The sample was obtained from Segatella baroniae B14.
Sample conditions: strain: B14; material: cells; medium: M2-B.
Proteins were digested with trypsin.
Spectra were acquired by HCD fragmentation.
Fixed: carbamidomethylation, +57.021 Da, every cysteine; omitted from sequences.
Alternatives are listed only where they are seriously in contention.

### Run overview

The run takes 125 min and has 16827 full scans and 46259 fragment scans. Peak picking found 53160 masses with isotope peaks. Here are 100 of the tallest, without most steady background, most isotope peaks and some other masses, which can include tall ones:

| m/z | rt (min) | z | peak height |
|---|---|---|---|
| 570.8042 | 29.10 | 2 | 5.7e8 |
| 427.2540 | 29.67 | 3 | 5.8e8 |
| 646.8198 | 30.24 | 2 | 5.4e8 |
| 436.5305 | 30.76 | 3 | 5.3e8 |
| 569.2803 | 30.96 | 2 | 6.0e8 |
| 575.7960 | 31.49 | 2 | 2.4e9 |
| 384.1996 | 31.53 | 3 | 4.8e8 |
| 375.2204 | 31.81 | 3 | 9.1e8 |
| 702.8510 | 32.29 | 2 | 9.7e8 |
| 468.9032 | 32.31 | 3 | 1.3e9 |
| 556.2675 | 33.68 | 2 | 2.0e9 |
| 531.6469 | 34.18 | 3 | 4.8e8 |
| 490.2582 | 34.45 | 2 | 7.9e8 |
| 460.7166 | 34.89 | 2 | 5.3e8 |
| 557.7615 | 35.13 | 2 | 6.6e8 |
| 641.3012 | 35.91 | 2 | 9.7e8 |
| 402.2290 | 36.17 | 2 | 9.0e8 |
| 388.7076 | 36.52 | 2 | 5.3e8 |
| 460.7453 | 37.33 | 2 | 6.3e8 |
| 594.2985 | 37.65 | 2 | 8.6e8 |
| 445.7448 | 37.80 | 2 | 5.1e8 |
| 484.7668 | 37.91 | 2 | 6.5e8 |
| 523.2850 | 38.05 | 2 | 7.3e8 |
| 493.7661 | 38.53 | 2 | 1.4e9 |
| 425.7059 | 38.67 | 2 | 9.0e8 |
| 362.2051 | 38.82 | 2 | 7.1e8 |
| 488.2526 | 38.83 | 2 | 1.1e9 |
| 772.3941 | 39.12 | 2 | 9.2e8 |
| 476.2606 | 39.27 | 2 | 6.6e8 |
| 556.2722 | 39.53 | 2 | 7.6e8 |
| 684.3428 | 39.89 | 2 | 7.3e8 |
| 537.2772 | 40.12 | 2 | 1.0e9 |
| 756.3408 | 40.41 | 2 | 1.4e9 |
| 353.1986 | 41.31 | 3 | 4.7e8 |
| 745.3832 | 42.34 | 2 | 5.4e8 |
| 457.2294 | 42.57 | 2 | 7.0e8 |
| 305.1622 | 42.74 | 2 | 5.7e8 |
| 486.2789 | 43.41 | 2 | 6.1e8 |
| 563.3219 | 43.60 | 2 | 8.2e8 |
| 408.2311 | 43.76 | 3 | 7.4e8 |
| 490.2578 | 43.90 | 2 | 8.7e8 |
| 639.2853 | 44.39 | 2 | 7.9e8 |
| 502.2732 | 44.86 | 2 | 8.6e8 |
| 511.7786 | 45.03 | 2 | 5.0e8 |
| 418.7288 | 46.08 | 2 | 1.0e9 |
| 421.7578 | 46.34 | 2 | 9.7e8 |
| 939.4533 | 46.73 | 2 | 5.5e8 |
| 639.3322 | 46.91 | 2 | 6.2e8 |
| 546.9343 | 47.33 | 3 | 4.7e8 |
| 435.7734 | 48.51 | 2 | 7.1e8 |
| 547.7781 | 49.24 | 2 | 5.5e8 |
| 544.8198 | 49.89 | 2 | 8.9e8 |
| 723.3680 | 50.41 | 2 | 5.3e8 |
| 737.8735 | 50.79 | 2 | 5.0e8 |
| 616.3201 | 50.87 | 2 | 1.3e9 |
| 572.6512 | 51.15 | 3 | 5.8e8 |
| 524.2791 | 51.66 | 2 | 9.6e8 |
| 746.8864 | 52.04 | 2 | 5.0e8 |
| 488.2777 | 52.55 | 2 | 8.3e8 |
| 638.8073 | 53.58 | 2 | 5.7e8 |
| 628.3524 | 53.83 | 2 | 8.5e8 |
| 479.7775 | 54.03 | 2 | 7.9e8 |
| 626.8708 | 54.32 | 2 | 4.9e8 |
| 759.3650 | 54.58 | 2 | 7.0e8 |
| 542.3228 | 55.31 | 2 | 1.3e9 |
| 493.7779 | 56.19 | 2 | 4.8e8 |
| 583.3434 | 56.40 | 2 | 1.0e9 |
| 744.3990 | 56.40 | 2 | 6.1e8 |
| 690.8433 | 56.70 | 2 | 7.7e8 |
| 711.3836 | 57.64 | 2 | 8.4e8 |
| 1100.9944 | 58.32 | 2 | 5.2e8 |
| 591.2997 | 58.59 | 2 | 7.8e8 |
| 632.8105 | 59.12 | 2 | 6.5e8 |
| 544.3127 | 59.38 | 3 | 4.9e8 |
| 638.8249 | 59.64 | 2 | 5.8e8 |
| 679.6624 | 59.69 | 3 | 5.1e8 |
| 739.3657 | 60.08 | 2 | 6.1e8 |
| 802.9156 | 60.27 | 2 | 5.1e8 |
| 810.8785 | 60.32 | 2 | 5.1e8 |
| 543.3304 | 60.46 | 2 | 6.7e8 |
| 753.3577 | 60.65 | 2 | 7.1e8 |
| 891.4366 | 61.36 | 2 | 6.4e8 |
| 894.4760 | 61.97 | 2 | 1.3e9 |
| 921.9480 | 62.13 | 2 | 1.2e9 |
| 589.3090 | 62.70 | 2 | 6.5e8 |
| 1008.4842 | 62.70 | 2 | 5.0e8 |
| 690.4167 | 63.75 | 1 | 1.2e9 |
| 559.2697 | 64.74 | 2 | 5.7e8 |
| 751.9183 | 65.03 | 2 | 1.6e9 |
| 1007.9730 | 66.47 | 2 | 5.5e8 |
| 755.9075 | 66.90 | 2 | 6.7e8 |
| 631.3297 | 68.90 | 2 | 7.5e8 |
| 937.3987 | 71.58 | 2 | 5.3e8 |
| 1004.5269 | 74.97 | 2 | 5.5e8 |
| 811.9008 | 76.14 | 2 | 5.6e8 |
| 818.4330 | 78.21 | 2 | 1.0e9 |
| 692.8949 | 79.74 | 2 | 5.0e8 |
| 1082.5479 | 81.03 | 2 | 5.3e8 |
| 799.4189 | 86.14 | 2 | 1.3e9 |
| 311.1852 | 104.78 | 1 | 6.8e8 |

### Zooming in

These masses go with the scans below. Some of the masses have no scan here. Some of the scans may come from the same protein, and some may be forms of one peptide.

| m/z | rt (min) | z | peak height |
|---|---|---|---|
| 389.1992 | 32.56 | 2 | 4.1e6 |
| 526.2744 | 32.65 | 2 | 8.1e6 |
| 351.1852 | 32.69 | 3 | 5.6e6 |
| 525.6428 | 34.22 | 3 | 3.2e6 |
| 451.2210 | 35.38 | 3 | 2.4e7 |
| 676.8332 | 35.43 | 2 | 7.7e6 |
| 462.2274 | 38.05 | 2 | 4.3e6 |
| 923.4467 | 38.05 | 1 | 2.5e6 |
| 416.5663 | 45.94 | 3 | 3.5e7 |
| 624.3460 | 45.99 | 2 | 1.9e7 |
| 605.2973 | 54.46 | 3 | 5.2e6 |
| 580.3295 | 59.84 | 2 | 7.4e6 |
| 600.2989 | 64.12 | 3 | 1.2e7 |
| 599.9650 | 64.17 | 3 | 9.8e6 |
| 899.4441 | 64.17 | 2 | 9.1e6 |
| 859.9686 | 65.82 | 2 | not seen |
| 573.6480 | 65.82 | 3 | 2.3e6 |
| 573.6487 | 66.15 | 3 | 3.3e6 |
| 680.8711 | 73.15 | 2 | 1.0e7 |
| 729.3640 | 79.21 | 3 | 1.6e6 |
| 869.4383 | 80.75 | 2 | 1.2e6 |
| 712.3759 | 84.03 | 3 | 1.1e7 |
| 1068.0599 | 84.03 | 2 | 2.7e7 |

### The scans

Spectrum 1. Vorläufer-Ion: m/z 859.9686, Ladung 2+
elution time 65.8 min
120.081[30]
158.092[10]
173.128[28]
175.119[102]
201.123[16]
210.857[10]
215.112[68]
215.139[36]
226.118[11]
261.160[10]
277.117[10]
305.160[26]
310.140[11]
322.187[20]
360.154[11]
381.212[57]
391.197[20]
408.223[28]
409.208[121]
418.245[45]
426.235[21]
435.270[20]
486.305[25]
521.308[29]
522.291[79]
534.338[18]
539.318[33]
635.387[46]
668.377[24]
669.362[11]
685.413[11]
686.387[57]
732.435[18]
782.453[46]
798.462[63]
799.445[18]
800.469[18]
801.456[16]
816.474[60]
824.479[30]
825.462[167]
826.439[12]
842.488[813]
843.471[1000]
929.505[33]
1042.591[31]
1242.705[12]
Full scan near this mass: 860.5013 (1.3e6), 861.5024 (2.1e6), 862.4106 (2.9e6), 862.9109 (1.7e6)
ID: SIFETVISVEQPNKK (firm)
Protein: Glucose-6-phosphate isomerase (pgi, D8DW79, Segatella baroniae)
Peak annotations: 686.39 = y_12(2+), 929.51 = y_8, 1042.59 = y_9, 120.08 = immonium F, 173.13 = a_2, 486.31 = y_4, 201.12 = b_2, 1242.71 = y_11

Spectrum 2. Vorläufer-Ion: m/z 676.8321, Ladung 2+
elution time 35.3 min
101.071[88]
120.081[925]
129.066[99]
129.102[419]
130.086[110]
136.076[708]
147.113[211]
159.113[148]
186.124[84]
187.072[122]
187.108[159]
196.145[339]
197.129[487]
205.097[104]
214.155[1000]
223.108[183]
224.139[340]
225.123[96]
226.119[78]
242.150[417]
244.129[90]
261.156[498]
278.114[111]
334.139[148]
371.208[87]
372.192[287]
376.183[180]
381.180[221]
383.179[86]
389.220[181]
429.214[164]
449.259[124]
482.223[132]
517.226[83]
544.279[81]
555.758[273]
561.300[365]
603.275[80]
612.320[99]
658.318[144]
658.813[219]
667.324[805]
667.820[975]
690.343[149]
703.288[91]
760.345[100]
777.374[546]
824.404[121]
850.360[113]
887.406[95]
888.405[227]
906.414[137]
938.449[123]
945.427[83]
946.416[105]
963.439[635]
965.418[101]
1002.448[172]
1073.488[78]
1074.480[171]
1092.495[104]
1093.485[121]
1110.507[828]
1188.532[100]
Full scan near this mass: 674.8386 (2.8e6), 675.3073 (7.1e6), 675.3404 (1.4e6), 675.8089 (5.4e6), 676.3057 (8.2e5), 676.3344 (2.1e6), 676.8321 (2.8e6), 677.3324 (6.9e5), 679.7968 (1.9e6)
ID: QLFGESEGKDNK isolated at M+1 (firm)
Protein: Glucose-6-phosphate isomerase (pgi, D8DW79, Segatella baroniae)
Peak annotations: 214.16 = a_2, 667.82 = parent-17(2+), 120.08 = immonium F, 1110.51 = y_10, 667.32 = parent-18(2+), 963.44 = y_9, 777.37 = y_7, 261.16 = y_2, 129.10 = y_1-18, 242.15 = b_2, 561.30 = y_5, 224.14 = b_2-18, 372.19 = b_3-17, 555.76 = y_10(2+), 888.41 = y_8-18, 147.11 = y_1, 389.22 = b_3, 376.18 = y_3, 1074.48 = b_10-17, 429.21 = b_4-17, 690.34 = y_6, 334.14 = internal-FGE, 906.41 = y_8, 482.22 = y_9(2+), 187.07 = internal-GE, 1093.49 = y_10-17, 130.09 = y_1-17, 946.42 = y_9-17, 1092.50 = y_10-18, 205.10 = internal-FG, 760.35 = y_7-17, 225.12 = b_2-17, 244.13 = y_2-17, 101.07 = a_1, 371.21 = b_3-18, 186.12 = internal-GK, 945.43 = y_9-18, 603.28 = b_11(2+), 1073.49 = b_10-18

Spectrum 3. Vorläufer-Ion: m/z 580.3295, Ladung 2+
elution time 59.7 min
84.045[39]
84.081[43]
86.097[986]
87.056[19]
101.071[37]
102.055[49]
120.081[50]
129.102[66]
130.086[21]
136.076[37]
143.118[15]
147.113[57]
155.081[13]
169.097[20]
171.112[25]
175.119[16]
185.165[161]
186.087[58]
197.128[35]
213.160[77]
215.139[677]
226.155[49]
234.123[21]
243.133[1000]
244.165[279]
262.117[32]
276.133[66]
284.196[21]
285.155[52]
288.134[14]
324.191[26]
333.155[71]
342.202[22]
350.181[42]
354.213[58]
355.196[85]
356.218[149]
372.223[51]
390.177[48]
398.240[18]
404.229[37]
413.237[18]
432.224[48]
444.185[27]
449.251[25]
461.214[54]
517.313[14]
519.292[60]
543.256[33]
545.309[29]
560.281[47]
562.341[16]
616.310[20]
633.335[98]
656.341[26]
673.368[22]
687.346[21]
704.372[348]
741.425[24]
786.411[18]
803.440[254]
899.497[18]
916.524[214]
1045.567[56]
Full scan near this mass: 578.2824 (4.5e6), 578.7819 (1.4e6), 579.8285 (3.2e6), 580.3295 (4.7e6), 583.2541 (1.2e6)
ID: IEIVANFQPK isolated at M+1 (firm)
Protein: Glucose-6-phosphate isomerase (pgi, D8DW79, Segatella baroniae)
Peak annotations: 243.13 = b_2, 86.10 = immonium L/I, 215.14 = a_2, 704.37 = y_6, 244.17 = y_2, 803.44 = y_7, 916.52 = y_8, 185.17 = internal-IV-28, 356.22 = b_3, 633.34 = y_5, 355.20 = y_3-17, 213.16 = internal-IV, 333.16 = internal-ANF, 276.13 = internal-FQ, 129.10 = y_1-18, 519.29 = y_4, 186.09 = internal-AN, 354.21 = y_3-18, 147.11 = y_1, 1045.57 = y_9, 461.21 = internal-ANFQ, 285.16 = internal-VAN, 372.22 = y_3, 120.08 = immonium F, 226.16 = y_2-18, 102.06 = immonium E, 390.18 = internal-NFQ, 432.22 = internal-VANF, 84.08 = immonium K-17, 84.05 = immonium E-18, 101.07 = immonium Q, 262.12 = internal-NF, 324.19 = internal-EIV-18, 171.11 = internal-VA, 342.20 = internal-EIV, 687.35 = y_6-17, 234.12 = internal-NF-28, 130.09 = y_1-17, 284.20 = internal-IVA, 616.31 = y_5-17, 87.06 = immonium N, 398.24 = internal-IVAN, 413.24 = internal-EIVA, 899.50 = y_8-17, 786.41 = y_7-17, 143.12 = internal-VA-28

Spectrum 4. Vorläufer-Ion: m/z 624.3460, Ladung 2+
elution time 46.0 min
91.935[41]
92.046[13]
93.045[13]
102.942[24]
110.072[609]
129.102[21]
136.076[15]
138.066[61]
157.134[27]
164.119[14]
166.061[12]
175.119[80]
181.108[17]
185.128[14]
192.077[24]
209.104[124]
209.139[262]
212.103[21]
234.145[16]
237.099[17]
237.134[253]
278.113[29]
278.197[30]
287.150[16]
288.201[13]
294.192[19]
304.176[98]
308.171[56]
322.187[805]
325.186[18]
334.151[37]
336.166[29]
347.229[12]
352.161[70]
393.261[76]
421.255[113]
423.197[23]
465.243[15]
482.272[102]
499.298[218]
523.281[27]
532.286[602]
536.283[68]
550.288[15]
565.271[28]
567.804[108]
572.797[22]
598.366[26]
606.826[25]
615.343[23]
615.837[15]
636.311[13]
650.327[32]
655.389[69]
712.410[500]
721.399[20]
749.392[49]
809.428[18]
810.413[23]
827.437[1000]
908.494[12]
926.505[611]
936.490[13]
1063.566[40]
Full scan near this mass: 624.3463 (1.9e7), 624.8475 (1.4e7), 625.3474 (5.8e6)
ID: LAHVDGGVPNIR (firm)
Protein: Glucose-6-phosphate isomerase (pgi, D8DW79, Segatella baroniae)
Peak annotations: 827.44 = y_8, 322.19 = b_3, 926.51 = y_9, 110.07 = immonium H, 532.29 = y_10(2+), 712.41 = y_7, 209.14 = internal-HV-28, 237.13 = internal-HV, 499.30 = y_4, 209.10 = internal-AH, 421.26 = b_4, 567.80 = y_11(2+), 482.27 = y_4-17, 304.18 = b_3-18, 175.12 = y_1, 393.26 = a_4, 352.16 = internal-HVD, 655.39 = y_6, 536.28 = b_5, 308.17 = internal-AHV, 749.39 = b_8, 1063.57 = y_10, 650.33 = b_7, 157.13 = a_2, 523.28 = y_10-18(2+), 598.37 = y_5, 810.41 = y_8-17, 423.20 = internal-AHVD, 615.34 = parent-18(2+), 212.10 = internal-PN, 721.40 = a_8, 294.19 = a_3, 325.19 = internal-PNI, 809.43 = y_8-18, 181.11 = internal-AH-28, 615.84 = parent-17(2+), 185.13 = b_2, 288.20 = y_2, 908.49 = y_9-18

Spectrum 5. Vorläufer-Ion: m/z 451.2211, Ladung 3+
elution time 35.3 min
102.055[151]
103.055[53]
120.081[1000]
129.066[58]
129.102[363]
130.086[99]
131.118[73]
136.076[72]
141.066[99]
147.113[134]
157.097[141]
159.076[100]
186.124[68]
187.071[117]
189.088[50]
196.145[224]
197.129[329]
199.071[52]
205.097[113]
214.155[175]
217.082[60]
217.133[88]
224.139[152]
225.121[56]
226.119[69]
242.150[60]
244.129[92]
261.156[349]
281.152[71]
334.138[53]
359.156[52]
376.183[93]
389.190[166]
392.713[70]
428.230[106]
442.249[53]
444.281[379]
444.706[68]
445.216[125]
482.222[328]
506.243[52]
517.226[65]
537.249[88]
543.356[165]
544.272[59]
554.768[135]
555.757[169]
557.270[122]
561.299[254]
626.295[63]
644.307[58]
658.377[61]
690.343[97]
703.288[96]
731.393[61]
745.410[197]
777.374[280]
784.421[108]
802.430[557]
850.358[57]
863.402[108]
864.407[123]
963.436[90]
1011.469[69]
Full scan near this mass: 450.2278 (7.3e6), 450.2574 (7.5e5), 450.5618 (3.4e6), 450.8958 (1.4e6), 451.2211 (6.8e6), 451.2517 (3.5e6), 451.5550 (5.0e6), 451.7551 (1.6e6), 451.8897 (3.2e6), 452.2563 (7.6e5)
ID: QLFGESEGKDNK (firm)
Protein: Glucose-6-phosphate isomerase (pgi, D8DW79, Segatella baroniae)
Peak annotations: 120.08 = immonium F, 129.10 = y_1-18, 261.16 = y_2, 482.22 = y_9(2+), 777.37 = y_7, 561.30 = y_5, 214.16 = a_2, 555.76 = y_10(2+), 389.19 = y_7(2+), 224.14 = b_2-18, 102.06 = immonium E, 147.11 = y_1, 445.22 = parent-18(3+), 557.27 = b_5-18, 187.07 = internal-GE, 205.10 = internal-FG, 428.23 = b_4-18, 159.08 = internal-GE-28, 130.09 = y_1-17, 690.34 = y_6, 376.18 = y_3, 244.13 = y_2-17, 963.44 = y_9, 537.25 = b_10-18(2+), 281.15 = y_5(2+), 444.71 = y_8-18(2+), 186.12 = internal-GK, 242.15 = b_2, 217.08 = internal-ES, 544.27 = y_5-17, 644.31 = b_6-18, 225.12 = b_2-17, 334.14 = internal-FGE, 359.16 = y_3-17, 199.07 = internal-ES-18, 189.09 = internal-ES-28
Likely co-fragmented peptide: VGSDVPTVK/2 at m/z 451.25, with 157.10 = b_2, 444.28 = y_4, 658.38 = y_6, 745.41 = y_7, 802.43 = y_8

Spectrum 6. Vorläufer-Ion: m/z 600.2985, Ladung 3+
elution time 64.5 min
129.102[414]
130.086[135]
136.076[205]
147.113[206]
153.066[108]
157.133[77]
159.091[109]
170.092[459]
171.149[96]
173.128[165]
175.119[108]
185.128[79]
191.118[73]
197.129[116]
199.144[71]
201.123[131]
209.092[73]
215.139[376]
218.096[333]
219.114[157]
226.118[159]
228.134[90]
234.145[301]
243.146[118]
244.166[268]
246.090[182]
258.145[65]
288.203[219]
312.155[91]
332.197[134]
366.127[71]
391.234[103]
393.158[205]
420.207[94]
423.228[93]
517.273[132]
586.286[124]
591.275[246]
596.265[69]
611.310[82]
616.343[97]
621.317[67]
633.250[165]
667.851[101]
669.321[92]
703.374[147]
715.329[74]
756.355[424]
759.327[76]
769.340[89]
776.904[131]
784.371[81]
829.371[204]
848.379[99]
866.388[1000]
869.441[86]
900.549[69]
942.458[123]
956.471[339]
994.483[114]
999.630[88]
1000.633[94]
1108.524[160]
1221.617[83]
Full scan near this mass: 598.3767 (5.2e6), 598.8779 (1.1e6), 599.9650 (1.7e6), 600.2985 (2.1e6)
ID: NMFALLNKPGYEADSK isolated at M+1 (firm)
Protein: Glucose-6-phosphate isomerase (pgi, D8DW79, Segatella baroniae)
Peak annotations: 866.39 = y_8, 129.10 = y_1-18, 218.10 = a_2, 234.15 = y_2, 147.11 = y_1, 393.16 = b_3, 136.08 = immonium Y, 246.09 = b_2, 633.25 = internal-PGYEAD, 1108.52 = y_10, 703.37 = y_13(2+), 130.09 = y_1-17, 332.20 = internal-FAL, 776.90 = y_14(2+), 994.48 = y_9, 667.85 = y_12(2+), 848.38 = y_8-18, 420.21 = y_4, 769.34 = y_7, 1221.62 = y_11, 611.31 = y_11(2+)

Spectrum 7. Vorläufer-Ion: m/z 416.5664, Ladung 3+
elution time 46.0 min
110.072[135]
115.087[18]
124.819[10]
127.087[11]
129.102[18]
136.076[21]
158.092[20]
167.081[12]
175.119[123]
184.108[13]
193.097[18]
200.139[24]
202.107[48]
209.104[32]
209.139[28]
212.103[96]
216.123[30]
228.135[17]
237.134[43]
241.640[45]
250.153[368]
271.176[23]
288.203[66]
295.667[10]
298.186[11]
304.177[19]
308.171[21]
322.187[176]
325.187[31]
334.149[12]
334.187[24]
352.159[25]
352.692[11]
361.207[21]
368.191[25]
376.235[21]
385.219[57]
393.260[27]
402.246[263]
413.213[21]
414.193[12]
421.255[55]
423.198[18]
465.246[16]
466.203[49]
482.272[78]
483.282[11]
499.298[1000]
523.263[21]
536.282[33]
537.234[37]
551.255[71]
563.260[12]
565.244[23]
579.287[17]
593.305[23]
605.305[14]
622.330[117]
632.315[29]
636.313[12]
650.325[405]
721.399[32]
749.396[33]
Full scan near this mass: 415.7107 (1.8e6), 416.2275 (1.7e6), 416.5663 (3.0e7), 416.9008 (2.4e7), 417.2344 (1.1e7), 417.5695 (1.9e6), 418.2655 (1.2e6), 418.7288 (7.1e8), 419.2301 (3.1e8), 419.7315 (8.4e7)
Same neutral mass as scan 4, at another charge and at about the same time. The peaks in common include scan 4's b_3, b_4, b_5, b_7, b_8, y_1, y_2 and y_4.
ID: LAHVDGGVPNIR (firm)
Protein: Glucose-6-phosphate isomerase (pgi, D8DW79, Segatella baroniae)
Peak annotations: 499.30 = y_4, 650.33 = b_7, 250.15 = y_4(2+), 402.25 = y_3, 322.19 = b_3, 110.07 = immonium H, 175.12 = y_1, 622.33 = a_7, 212.10 = internal-PN, 482.27 = y_4-17, 288.20 = y_2, 385.22 = y_3-17, 421.26 = b_4, 241.64 = y_4-17(2+), 237.13 = internal-HV, 749.40 = b_8, 536.28 = b_5, 721.40 = a_8, 209.10 = internal-AH, 325.19 = internal-PNI, 632.32 = b_7-18, 209.14 = internal-HV-28, 393.26 = a_4, 368.19 = internal-GVPN, 352.16 = internal-HVD, 200.14 = internal-NI-28, 271.18 = y_2-17, 593.31 = b_6, 308.17 = internal-AHV, 158.09 = y_1-17, 304.18 = b_3-18, 423.20 = internal-AHVD, 228.14 = internal-NI, 184.11 = internal-PN-28

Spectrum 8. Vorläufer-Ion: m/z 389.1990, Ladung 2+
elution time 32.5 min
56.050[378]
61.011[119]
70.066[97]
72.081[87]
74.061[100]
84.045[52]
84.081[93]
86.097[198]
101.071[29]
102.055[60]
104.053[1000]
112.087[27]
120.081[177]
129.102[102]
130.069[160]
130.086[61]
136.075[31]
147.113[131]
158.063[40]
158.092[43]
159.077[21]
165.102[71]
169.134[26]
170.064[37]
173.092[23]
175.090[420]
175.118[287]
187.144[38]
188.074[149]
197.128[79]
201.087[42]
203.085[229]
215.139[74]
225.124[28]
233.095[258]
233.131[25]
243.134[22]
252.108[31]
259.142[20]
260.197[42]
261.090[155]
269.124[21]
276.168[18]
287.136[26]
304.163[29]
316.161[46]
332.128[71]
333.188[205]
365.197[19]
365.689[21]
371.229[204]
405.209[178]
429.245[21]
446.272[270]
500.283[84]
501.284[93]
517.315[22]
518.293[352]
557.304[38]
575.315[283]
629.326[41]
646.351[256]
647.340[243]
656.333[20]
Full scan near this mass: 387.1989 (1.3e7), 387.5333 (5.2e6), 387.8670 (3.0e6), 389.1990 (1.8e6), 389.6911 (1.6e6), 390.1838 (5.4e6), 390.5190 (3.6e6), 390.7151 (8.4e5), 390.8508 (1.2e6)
ID: MAELGTR (firm)
Protein: Glucose-6-phosphate isomerase (pgi, D8DW79, Segatella baroniae)
Peak annotations: 104.05 = immonium M, 175.09 = a_2, 175.12 = y_1, 575.32 = y_5, 446.27 = y_4, 646.35 = y_6, 203.09 = b_2, 333.19 = y_3, 86.10 = immonium L/I, 74.06 = immonium T, 215.14 = internal-EL-28, 332.13 = b_3, 102.06 = immonium E, 84.05 = immonium E-18, 316.16 = y_3-17, 158.09 = y_1-17, 201.09 = internal-AE, 629.33 = y_6-17, 557.30 = y_5-18, 225.12 = internal-EL-18, 112.09 = immonium R-17, 173.09 = internal-AE-28, 243.13 = internal-EL, 429.25 = y_4-17, 159.08 = internal-GT, 259.14 = y_2-17, 276.17 = y_2

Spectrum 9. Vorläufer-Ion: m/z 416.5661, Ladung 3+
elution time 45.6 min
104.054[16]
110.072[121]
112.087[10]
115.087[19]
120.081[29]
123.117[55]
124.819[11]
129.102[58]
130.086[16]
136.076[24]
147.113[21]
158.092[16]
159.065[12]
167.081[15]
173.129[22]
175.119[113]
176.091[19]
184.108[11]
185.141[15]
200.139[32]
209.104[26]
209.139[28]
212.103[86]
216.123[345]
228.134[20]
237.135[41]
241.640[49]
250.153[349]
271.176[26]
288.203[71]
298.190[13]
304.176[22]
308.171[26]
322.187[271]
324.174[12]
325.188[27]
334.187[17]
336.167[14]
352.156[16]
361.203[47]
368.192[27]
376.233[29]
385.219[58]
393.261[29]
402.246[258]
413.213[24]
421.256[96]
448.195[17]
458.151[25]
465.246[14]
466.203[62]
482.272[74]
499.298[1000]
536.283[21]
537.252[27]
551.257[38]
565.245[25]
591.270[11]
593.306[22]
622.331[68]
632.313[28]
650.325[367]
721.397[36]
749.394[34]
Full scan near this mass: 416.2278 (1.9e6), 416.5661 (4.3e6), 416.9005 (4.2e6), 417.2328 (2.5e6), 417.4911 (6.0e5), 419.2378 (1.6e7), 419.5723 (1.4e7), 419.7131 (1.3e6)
The same precursor as scan 7 and at about the same time. The peaks in common include scan 7's b_6, b_7, b_8, y_1, y_2, y_3, y_4 and y_4(2+).
ID: LAHVDGGVPNIR (firm)
Protein: Glucose-6-phosphate isomerase (pgi, D8DW79, Segatella baroniae)
Peak annotations: 499.30 = y_4, 650.33 = b_7, 250.15 = y_4(2+), 322.19 = b_3, 402.25 = y_3, 110.07 = immonium H, 175.12 = y_1, 421.26 = b_4, 212.10 = internal-PN, 482.27 = y_4-17, 288.20 = y_2, 622.33 = a_7, 385.22 = y_3-17, 241.64 = y_4-17(2+), 237.14 = internal-HV, 721.40 = a_8, 749.39 = b_8, 200.14 = internal-NI-28, 393.26 = a_4, 209.14 = internal-HV-28, 632.31 = b_7-18, 325.19 = internal-PNI, 368.19 = internal-GVPN, 308.17 = internal-AHV, 209.10 = internal-AH, 271.18 = y_2-17, 593.31 = b_6, 304.18 = b_3-18, 536.28 = b_5, 228.13 = internal-NI, 158.09 = y_1-17, 184.11 = internal-PN-28, 112.09 = immonium R-17

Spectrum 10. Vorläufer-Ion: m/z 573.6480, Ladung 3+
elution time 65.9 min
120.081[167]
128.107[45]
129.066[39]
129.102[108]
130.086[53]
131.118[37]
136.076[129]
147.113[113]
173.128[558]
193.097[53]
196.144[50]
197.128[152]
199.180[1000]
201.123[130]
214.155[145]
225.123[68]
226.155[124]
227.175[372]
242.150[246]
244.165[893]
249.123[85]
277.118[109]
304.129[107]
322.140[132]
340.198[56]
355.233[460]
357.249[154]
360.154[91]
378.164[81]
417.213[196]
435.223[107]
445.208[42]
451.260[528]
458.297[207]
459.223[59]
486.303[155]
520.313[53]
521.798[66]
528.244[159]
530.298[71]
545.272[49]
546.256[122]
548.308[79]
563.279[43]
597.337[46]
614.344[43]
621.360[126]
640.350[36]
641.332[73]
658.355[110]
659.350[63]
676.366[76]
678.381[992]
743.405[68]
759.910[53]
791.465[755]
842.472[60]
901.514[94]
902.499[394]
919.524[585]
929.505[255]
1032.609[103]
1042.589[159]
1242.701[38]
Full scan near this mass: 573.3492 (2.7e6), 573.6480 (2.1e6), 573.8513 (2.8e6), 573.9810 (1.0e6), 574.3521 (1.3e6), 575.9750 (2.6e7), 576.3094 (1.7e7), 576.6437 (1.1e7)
The same neutral mass as scan 1, at another charge and at about the same time. The peaks in common include that scan's b_2, y_4, y_8, y_9 and y_11.
ID: SIFETVISVEQPNKK (firm)
Protein: Glucose-6-phosphate isomerase (pgi, D8DW79, Segatella baroniae)
Peak annotations: 173.13 = a_2, 929.51 = y_8, 120.08 = immonium F, 1042.59 = y_9, 486.30 = y_4, 201.12 = b_2, 147.11 = y_1, 129.10 = y_1-18, 743.41 = y_6, 521.80 = y_9(2+), 842.47 = y_7, 459.22 = b_4-18, 759.91 = y_13(2+), 130.09 = y_1-17, 597.34 = y_5-17, 1242.70 = y_11
Likely co-fragmented peptide: LLQIGYTLPK/2 at m/z 573.35, with 227.18 = b_2, 244.17 = y_2, 355.23 = b_3, 357.25 = y_3, 458.30 = y_4, 621.36 = y_5, 678.38 = y_6, 791.47 = y_7, 919.52 = y_8, 1032.61 = y_9

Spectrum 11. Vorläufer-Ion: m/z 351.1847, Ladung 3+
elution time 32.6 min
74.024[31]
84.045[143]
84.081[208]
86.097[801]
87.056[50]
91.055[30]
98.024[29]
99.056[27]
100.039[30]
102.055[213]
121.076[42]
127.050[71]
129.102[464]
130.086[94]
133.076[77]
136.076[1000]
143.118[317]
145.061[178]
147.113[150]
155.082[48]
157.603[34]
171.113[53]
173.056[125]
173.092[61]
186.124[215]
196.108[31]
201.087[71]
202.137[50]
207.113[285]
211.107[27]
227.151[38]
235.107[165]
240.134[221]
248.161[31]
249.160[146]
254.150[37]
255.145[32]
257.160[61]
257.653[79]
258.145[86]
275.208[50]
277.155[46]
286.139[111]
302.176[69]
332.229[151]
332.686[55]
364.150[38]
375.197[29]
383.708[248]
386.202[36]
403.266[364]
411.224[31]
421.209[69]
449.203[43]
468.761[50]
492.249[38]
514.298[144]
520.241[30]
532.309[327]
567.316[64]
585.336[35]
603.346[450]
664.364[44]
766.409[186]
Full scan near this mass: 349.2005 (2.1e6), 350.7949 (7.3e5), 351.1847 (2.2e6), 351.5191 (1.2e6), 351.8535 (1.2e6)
ID: N[+0.9840]GLYAEAGKK (firm)
Protein: Glucose-6-phosphate isomerase (pgi, D8DW79, Segatella baroniae)
Peak annotations: 136.08 = immonium Y, 86.10 = immonium L/I, 129.10 = y_1-18, 603.35 = y_6, 403.27 = y_4, 532.31 = y_5, 143.12 = internal-GL-28, 207.11 = internal-YA-28, 383.71 = y_7(2+), 186.12 = internal-GK, 102.06 = immonium E, 84.08 = immonium K-17, 766.41 = y_7, 145.06 = a_2, 235.11 = internal-YA, 332.23 = y_3, 147.11 = y_1, 249.16 = internal-LY-28, 514.30 = y_5-18, 84.05 = immonium E-18, 173.06 = b_2, 286.14 = b_3, 130.09 = y_1-17, 258.15 = a_3, 257.65 = y_5-18(2+), 201.09 = internal-AE, 302.18 = y_6(2+), 421.21 = a_4, 257.16 = internal-AGK, 173.09 = internal-AE-28, 171.11 = internal-GL, 202.14 = y_4(2+), 468.76 = y_9(2+), 275.21 = y_2, 277.16 = internal-LY, 449.20 = b_4, 364.15 = internal-YAE, 386.20 = internal-EAGK, 585.34 = y_6-18, 520.24 = b_5, 375.20 = y_7-17(2+)

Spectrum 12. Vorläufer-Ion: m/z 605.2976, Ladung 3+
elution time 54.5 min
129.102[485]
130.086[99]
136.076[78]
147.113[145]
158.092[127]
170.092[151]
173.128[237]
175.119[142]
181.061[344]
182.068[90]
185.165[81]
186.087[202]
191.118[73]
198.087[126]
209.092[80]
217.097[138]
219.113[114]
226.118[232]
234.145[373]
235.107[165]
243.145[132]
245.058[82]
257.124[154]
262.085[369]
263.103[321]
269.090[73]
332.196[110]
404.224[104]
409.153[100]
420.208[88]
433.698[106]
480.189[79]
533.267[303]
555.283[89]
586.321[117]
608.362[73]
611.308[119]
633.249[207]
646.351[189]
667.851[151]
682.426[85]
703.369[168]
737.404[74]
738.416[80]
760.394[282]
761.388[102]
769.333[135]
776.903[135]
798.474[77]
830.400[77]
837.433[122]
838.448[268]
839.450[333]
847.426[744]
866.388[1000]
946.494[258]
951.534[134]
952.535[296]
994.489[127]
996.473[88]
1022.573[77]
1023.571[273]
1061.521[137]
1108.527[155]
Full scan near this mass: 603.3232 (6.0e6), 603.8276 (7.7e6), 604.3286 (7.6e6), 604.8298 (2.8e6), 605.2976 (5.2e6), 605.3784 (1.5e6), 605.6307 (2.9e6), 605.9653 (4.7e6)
ID: NM[+15.9949]FALLNKPGYEADSK (firm)
Protein: Glucose-6-phosphate isomerase (pgi, D8DW79, Segatella baroniae)
Peak annotations: 866.39 = y_8, 129.10 = y_1-18, 234.15 = y_2, 262.09 = b_2, 633.25 = internal-PGYEAD, 703.37 = y_13(2+), 1108.53 = y_10, 667.85 = y_12(2+), 147.11 = y_1, 776.90 = y_14(2+), 769.33 = y_7, 994.49 = y_9, 198.09 = b_2-64, 611.31 = y_11(2+), 332.20 = internal-FAL, 433.70 = y_8(2+), 409.15 = b_3, 130.09 = y_1-17, 420.21 = y_4, 245.06 = b_2-17, 480.19 = b_4, 136.08 = immonium Y
Likely co-fragmented peptide: FDVSNLEQTR/2 at m/z 604.80, with 175.12 = y_1, 263.10 = b_2, 404.22 = y_3, 533.27 = y_4, 646.35 = y_5, 760.39 = y_6, 847.43 = y_7, 946.49 = y_8, 1061.52 = y_9

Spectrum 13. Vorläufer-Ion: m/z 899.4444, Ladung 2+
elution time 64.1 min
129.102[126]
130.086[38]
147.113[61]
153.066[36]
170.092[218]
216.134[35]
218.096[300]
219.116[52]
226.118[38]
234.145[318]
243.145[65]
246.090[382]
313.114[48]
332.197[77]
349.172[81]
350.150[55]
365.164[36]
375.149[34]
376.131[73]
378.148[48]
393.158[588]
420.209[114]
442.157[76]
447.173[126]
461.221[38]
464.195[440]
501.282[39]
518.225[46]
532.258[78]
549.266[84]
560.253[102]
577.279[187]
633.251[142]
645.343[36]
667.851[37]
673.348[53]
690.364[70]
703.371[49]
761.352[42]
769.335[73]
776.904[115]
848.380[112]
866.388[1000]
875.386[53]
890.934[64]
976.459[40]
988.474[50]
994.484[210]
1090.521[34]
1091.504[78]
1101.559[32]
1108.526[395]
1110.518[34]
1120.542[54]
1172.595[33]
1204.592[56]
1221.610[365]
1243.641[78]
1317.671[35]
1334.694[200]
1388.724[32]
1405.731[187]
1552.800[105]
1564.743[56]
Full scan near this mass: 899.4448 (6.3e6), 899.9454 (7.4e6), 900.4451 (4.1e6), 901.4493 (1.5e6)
Relative to scan 12, this peptide measures about 16.00 Da lighter. Recurring here: scan 12's y_4, y_7, y_8, y_9, y_10, y_12(2+), y_13(2+) and y_14(2+). Moved by the same mass: scan 12's b_2 to 246.09, b_3 to 393.16, b_4 to 464.20.
ID: NMFALLNKPGYEADSK (firm)
Protein: Glucose-6-phosphate isomerase (pgi, D8DW79, Segatella baroniae)
Peak annotations: 866.39 = y_8, 393.16 = b_3, 464.20 = b_4, 1108.53 = y_10, 246.09 = b_2, 1221.61 = y_11, 234.15 = y_2, 218.10 = a_2, 994.48 = y_9, 1334.69 = y_12, 1405.73 = y_13, 577.28 = b_5, 633.25 = internal-PGYEAD, 129.10 = y_1-18, 447.17 = b_4-17, 776.90 = y_14(2+), 420.21 = y_4, 848.38 = y_8-18, 1552.80 = y_14, 560.25 = b_5-17, 349.17 = y_3, 1091.50 = y_10-17, 332.20 = internal-FAL, 769.34 = y_7, 376.13 = b_3-17, 690.36 = b_6, 243.15 = internal-NK, 890.93 = parent-17(2+), 147.11 = y_1, 1204.59 = y_11-17, 1564.74 = b_14, 350.15 = internal-MFA, 703.37 = y_13(2+), 518.23 = internal-PGYEA, 130.09 = y_1-17, 667.85 = y_12(2+), 365.16 = a_3, 216.13 = y_2-18, 1317.67 = y_12-17, 375.15 = b_3-18, 1090.52 = y_10-18

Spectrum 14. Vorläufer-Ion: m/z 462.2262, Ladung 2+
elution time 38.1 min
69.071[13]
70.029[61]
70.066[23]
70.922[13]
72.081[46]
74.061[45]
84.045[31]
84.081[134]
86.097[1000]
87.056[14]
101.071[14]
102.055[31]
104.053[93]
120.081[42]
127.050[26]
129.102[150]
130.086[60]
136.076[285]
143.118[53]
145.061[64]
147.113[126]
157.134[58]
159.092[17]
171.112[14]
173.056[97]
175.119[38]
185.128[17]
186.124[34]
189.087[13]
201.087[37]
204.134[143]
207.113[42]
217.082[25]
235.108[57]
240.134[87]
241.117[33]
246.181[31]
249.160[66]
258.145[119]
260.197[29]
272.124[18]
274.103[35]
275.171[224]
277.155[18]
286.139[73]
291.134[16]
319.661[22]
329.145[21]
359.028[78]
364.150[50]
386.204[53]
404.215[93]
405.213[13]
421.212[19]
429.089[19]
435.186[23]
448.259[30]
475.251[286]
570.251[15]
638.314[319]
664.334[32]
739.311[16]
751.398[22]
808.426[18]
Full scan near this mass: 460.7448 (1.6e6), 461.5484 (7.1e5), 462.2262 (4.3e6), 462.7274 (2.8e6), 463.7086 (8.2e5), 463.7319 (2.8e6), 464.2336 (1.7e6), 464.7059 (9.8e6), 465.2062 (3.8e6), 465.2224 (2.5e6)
Relative to scan 11, the neutral mass is about 128.09 Da lighter. Shared peaks include scan 11's b_2, b_3 and y_1. Moved by the same mass: scan 11's y_3 to 204.13 (y_2 here), y_4 to 275.17 (y_3 here), y_5 to 404.22 (y_4 here), y_6 to 475.25 (y_5 here), y_7 to 638.31 (y_6 here).
ID: N[+0.9840]GLYAEAGK (firm)
Protein: Glucose-6-phosphate isomerase (pgi, D8DW79, Segatella baroniae)
Peak annotations: 86.10 = immonium L/I, 638.31 = y_6, 475.25 = y_5, 136.08 = immonium Y, 275.17 = y_3, 129.10 = y_1-18, 204.13 = y_2, 84.08 = immonium K-17, 147.11 = y_1, 258.15 = a_3, 173.06 = b_2, 404.22 = y_4, 286.14 = b_3, 249.16 = internal-LY-28, 145.06 = a_2, 130.09 = y_1-17, 235.11 = internal-YA, 143.12 = internal-GL-28, 386.20 = y_4-18, 364.15 = internal-YAE, 207.11 = internal-YA-28, 201.09 = internal-AE, 186.12 = y_2-18, 84.05 = immonium E-18, 102.06 = immonium E, 435.19 = internal-YAEA, 751.40 = y_7, 319.66 = y_6(2+), 329.15 = internal-AEAG, 277.16 = internal-LY, 808.43 = y_8, 272.12 = internal-AEA, 171.11 = internal-GL, 405.21 = internal-GLYA

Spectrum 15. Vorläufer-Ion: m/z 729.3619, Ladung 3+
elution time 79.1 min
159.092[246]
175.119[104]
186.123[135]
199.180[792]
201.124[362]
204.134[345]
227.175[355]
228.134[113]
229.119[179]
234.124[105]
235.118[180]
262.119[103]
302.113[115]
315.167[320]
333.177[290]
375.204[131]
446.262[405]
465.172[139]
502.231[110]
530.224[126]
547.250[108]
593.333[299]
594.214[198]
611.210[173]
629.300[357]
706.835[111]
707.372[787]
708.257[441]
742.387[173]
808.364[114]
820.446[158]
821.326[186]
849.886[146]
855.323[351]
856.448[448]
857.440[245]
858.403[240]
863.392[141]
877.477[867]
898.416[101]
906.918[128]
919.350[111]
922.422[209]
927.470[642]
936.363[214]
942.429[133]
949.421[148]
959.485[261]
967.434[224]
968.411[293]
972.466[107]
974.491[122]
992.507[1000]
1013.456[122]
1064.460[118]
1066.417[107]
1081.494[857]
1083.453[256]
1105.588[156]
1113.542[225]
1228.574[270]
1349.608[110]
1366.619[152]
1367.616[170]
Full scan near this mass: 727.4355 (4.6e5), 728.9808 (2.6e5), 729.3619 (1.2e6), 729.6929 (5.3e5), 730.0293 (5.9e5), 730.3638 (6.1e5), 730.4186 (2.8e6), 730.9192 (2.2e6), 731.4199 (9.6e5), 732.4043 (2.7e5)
ID: LLFPHDDENLDGLNFLEGK (firm)
Protein: Glucose-6-phosphate isomerase (pgi, D8DW79, Segatella baroniae)
Peak annotations: 992.51 = y_9, 877.48 = y_8, 1081.49 = b_9, 199.18 = a_2, 707.37 = y_6, 927.47 = b_16(2+), 708.26 = internal-PHDDEN, 446.26 = y_4, 201.12 = internal-LD-28, 227.18 = b_2, 204.13 = y_2, 315.17 = y_3-18, 593.33 = y_5, 333.18 = y_3, 858.40 = y_15(2+), 594.21 = internal-PHDDE, 235.12 = internal-PH, 229.12 = internal-LD, 1367.62 = b_12+i, 820.45 = y_7, 1105.59 = y_10, 1366.62 = b_12, 849.89 = y_15-17(2+), 465.17 = internal-PHDD, 186.12 = y_2-18, 375.20 = internal-LNF, 906.92 = y_16(2+), 974.49 = y_9-18, 1064.46 = b_9-17, 228.13 = internal-NL, 1349.61 = b_12-17, 234.12 = internal-NF-28, 262.12 = internal-NF, 898.42 = y_16-17(2+)

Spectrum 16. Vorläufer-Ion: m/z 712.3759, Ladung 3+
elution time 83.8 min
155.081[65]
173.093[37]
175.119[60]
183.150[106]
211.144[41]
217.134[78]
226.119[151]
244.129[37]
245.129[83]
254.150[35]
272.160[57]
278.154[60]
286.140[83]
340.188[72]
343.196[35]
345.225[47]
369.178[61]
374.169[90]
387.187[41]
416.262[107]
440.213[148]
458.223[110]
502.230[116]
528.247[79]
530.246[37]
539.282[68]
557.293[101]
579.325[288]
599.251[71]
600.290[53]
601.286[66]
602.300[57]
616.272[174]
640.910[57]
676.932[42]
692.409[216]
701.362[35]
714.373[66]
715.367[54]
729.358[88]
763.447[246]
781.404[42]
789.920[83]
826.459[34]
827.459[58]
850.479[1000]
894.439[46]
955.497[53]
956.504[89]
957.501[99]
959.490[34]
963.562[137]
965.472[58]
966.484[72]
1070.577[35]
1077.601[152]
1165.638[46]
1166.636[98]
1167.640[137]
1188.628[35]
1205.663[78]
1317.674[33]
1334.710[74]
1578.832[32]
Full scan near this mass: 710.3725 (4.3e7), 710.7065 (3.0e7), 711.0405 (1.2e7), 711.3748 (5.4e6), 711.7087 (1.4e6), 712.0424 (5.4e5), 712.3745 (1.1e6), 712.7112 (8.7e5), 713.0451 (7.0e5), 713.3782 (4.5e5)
ID: ATAVDVPFEQNISALYAAVR (firm)
Protein: Glucose-6-phosphate isomerase (pgi, D8DW79, Segatella baroniae)
Peak annotations: 850.48 = y_8, 579.33 = y_5, 763.45 = y_7, 692.41 = y_6, 616.27 = internal-PFEQN, 1077.60 = y_10, 226.12 = b_3-18, 440.21 = b_5-18, 963.56 = y_9, 502.23 = internal-PFEQ, 458.22 = b_5, 416.26 = y_4, 557.29 = b_6, 374.17 = internal-PFE, 729.36 = internal-PFEQNI, 245.13 = internal-PF, 789.92 = y_14(2+), 286.14 = internal-AVD, 217.13 = internal-PF-28, 1205.66 = y_11, 1334.71 = y_12, 539.28 = b_6-18, 155.08 = b_2-18, 175.12 = y_1, 272.16 = internal-TAV, 345.23 = y_3, 781.40 = y_14-17(2+), 387.19 = internal-TAVD, 173.09 = b_2, 244.13 = b_3, 343.20 = b_4, 1188.63 = y_11-17, 254.15 = internal-TAV-18, 1317.67 = y_12-17, 1578.83 = y_14

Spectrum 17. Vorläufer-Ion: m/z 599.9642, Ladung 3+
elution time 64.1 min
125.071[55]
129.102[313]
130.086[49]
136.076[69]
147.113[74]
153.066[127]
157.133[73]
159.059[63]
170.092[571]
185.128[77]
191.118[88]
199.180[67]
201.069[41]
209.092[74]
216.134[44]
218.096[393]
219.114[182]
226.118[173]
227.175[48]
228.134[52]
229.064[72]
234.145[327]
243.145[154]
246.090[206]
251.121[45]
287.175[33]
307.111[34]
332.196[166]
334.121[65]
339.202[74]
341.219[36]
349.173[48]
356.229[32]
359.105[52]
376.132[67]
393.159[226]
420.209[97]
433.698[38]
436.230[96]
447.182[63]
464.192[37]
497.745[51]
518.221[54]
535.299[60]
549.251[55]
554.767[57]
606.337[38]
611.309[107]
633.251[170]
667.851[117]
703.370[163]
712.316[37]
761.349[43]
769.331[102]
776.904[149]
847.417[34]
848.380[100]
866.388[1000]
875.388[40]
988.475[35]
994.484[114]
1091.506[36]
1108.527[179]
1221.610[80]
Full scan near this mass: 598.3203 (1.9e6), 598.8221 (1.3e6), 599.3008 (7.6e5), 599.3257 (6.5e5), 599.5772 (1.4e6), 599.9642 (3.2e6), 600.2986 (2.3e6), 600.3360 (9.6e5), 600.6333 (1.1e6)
The same neutral mass as scan 13, in a different charge state and at about the same time. Shared peaks include scan 13's y_7, y_8, y_9, y_10, y_11, y_12(2+), y_13(2+) and y_14(2+).
ID: NMFALLNKPGYEADSK (firm)
Protein: Glucose-6-phosphate isomerase (pgi, D8DW79, Segatella baroniae)
Peak annotations: 866.39 = y_8, 218.10 = a_2, 234.15 = y_2, 129.10 = y_1-18, 393.16 = b_3, 246.09 = b_2, 219.11 = internal-FA, 1108.53 = y_10, 633.25 = internal-PGYEAD, 332.20 = internal-FAL, 703.37 = y_13(2+), 243.15 = internal-NK, 776.90 = y_14(2+), 667.85 = y_12(2+), 994.48 = y_9, 611.31 = y_11(2+), 769.33 = y_7, 848.38 = y_8-18, 420.21 = y_4, 191.12 = internal-FA-28, 1221.61 = y_11, 185.13 = internal-AL, 147.11 = y_1, 157.13 = internal-AL-28, 229.06 = b_2-17, 136.08 = immonium Y, 376.13 = b_3-17, 199.18 = internal-LL-28, 554.77 = y_10(2+), 549.25 = y_5, 518.22 = internal-PGYEA, 228.13 = internal-LN, 497.75 = y_9(2+), 130.09 = y_1-17, 227.18 = internal-LL, 349.17 = y_3, 216.13 = y_2-18, 433.70 = y_8(2+), 464.19 = b_4, 712.32 = y_6, 1091.51 = y_10-17, 341.22 = internal-LLN, 356.23 = internal-LNK

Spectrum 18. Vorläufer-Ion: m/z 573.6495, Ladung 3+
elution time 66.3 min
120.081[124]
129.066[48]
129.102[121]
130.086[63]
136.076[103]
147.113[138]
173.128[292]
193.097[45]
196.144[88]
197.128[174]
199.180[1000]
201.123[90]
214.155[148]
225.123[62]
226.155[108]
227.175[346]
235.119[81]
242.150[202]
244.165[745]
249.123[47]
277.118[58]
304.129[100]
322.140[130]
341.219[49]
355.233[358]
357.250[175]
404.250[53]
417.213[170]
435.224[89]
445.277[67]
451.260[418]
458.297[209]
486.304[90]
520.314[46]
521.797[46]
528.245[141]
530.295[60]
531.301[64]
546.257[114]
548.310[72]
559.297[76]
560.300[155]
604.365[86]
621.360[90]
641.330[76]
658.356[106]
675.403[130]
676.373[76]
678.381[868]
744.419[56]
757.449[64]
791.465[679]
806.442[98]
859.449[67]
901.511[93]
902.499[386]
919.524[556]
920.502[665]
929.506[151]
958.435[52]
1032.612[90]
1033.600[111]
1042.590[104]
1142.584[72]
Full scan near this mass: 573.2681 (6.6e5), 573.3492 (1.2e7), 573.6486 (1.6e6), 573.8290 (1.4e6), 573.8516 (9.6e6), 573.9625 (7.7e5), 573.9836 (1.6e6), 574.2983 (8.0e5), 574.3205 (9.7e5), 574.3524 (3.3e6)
The same neutral mass as scan 1, at another charge and at about the same time. The peaks in common include scan 1's b_2, y_4, y_8 and y_9.
ID: SIFETVISVEQPNKK (good)
Protein: Glucose-6-phosphate isomerase (pgi, D8DW79, Segatella baroniae)
Peak annotations: 173.13 = a_2, 929.51 = y_8, 147.11 = y_1, 120.08 = immonium F, 129.10 = y_1-18, 1042.59 = y_9, 201.12 = b_2, 486.30 = y_4, 859.45 = b_8-18, 130.09 = y_1-17, 521.80 = y_9(2+)
Likely co-fragmented peptide: LLQIGYTLPK/2 at m/z 573.35, with 227.18 = b_2, 244.17 = y_2, 355.23 = b_3, 357.25 = y_3, 458.30 = y_4, 621.36 = y_5, 678.38 = y_6, 791.47 = y_7, 919.52 = y_8, 1032.61 = y_9

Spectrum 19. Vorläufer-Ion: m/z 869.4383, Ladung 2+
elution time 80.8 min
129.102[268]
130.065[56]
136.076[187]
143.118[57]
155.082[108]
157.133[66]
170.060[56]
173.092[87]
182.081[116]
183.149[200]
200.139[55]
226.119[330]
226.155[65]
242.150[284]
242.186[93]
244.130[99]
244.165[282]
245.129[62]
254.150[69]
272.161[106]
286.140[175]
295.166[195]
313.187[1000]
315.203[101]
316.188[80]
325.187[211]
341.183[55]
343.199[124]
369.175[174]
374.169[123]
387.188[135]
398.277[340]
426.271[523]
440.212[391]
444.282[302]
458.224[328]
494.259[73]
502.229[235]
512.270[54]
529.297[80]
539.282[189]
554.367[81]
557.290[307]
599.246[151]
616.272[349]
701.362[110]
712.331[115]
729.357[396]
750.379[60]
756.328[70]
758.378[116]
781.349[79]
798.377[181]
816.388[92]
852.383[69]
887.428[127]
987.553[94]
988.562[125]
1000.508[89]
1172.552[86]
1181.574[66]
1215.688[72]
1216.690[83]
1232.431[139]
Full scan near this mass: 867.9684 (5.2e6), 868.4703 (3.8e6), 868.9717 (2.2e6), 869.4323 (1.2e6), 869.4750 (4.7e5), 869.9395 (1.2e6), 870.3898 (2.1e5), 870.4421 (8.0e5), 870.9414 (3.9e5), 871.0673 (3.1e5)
Relative to scan 16, the neutral mass is about 397.24 Da lighter. The peaks in common include that scan's b_2, b_3, b_4, b_5 and b_6. Moved by the same mass: that scan's y_5 to 182.08 (y_1 here), y_6 to 295.17 (y_2 here), y_14 to 1181.57 (y_10 here).
ID: ATAVDVPFEQNISALY (firm)
Protein: Glucose-6-phosphate isomerase (pgi, D8DW79, Segatella baroniae)
Peak annotations: 729.36 = internal-PFEQNI, 440.21 = b_5-18, 616.27 = internal-PFEQN, 226.12 = b_3-18, 458.22 = b_5, 557.29 = b_6, 502.23 = internal-PFEQ, 325.19 = b_4-18, 295.17 = y_2, 539.28 = b_6-18, 136.08 = immonium Y, 286.14 = internal-AVD, 387.19 = internal-TAVD, 343.20 = b_4, 374.17 = internal-PFE, 182.08 = y_1, 155.08 = b_2-18, 272.16 = internal-TAV, 315.20 = a_4, 244.13 = b_3, 173.09 = b_2, 1172.55 = b_11, 529.30 = a_6, 254.15 = internal-TAV-18, 1181.57 = y_10

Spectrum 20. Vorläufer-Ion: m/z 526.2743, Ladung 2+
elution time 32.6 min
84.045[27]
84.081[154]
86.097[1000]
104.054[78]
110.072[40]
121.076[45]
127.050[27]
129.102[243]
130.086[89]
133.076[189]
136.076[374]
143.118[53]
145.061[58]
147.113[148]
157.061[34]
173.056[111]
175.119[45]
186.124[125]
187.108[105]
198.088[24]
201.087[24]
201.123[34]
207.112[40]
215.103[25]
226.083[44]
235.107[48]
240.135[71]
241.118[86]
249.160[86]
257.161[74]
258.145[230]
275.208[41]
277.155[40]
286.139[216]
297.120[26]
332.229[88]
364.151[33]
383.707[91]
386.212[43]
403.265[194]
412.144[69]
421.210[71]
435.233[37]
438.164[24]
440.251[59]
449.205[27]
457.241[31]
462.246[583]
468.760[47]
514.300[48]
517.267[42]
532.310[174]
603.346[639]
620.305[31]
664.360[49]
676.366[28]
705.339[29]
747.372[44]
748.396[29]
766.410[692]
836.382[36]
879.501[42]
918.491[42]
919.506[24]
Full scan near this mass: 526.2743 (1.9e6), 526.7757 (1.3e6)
The same neutral mass as scan 11, at another charge and at about the same time. Shared peaks include that scan's y_2, y_3, y_4, y_5, y_6, y_7, y_7(2+) and y_9(2+).
ID: N[+0.9840]GLYAEAGKK (firm)
Protein: Glucose-6-phosphate isomerase (pgi, D8DW79, Segatella baroniae)
Peak annotations: 86.10 = immonium L/I, 766.41 = y_7, 603.35 = y_6, 136.08 = immonium Y, 129.10 = y_1-18, 258.15 = a_3, 286.14 = b_3, 403.27 = y_4, 532.31 = y_5, 84.08 = immonium K-17, 147.11 = y_1, 186.12 = internal-GK, 173.06 = b_2, 383.71 = y_7(2+), 130.09 = y_1-17, 332.23 = y_3, 249.16 = internal-LY-28, 257.16 = internal-AGK, 421.21 = a_4, 440.25 = y_8(2+), 145.06 = a_2, 514.30 = y_5-18, 235.11 = internal-YA, 468.76 = y_9(2+), 879.50 = y_8, 517.27 = parent-18(2+), 275.21 = y_2, 277.16 = internal-LY, 207.11 = internal-YA-28, 364.15 = internal-YAE, 748.40 = y_7-18, 84.05 = immonium E-18, 449.21 = b_4, 201.09 = internal-AE

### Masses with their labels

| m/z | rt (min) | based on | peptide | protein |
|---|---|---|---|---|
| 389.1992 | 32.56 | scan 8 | MAELGTR | pgi |
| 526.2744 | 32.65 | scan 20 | N[+0.9840]GLYAEAGKK | pgi |
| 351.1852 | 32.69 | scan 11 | N[+0.9840]GLYAEAGKK | pgi |
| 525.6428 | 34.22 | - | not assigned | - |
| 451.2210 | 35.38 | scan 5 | QLFGESEGKDNK | pgi |
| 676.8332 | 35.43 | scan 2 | QLFGESEGKDNK isolated at M+1 | pgi |
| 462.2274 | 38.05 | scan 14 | N[+0.9840]GLYAEAGK | pgi |
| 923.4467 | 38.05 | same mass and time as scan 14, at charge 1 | N[+0.9840]GLYAEAGK | pgi |
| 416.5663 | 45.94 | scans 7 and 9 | LAHVDGGVPNIR | pgi |
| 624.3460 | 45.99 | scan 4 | LAHVDGGVPNIR | pgi |
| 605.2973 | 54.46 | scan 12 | NM[+15.9949]FALLNKPGYEADSK | pgi |
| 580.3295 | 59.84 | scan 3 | IEIVANFQPK isolated at M+1 | pgi |
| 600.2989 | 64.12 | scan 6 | NMFALLNKPGYEADSK isolated at M+1 | pgi |
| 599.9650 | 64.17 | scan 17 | NMFALLNKPGYEADSK | pgi |
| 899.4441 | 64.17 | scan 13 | NMFALLNKPGYEADSK | pgi |
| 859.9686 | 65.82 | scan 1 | SIFETVISVEQPNKK | pgi |
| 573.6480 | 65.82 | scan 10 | SIFETVISVEQPNKK | pgi |
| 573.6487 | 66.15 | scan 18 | SIFETVISVEQPNKK | pgi |
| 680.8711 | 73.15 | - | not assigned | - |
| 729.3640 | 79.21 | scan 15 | LLFPHDDENLDGLNFLEGK | pgi |
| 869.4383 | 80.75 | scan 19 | ATAVDVPFEQNISALY | pgi |
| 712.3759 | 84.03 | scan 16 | ATAVDVPFEQNISALYAAVR | pgi |
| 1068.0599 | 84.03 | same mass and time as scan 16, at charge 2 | ATAVDVPFEQNISALYAAVR | pgi |

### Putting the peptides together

- Scans 1, 2, 3, 4, 5, 6, 7, 8, 9, 10, 11, 12, 13, 14, 15, 16, 17, 18, 19 and 20: 11 peptides of Glucose-6-phosphate isomerase (pgi, D8DW79, Segatella baroniae). These scans cover residues 237-276, 286-297, 323-356, 364-382 and 427-442 of its 452 residues.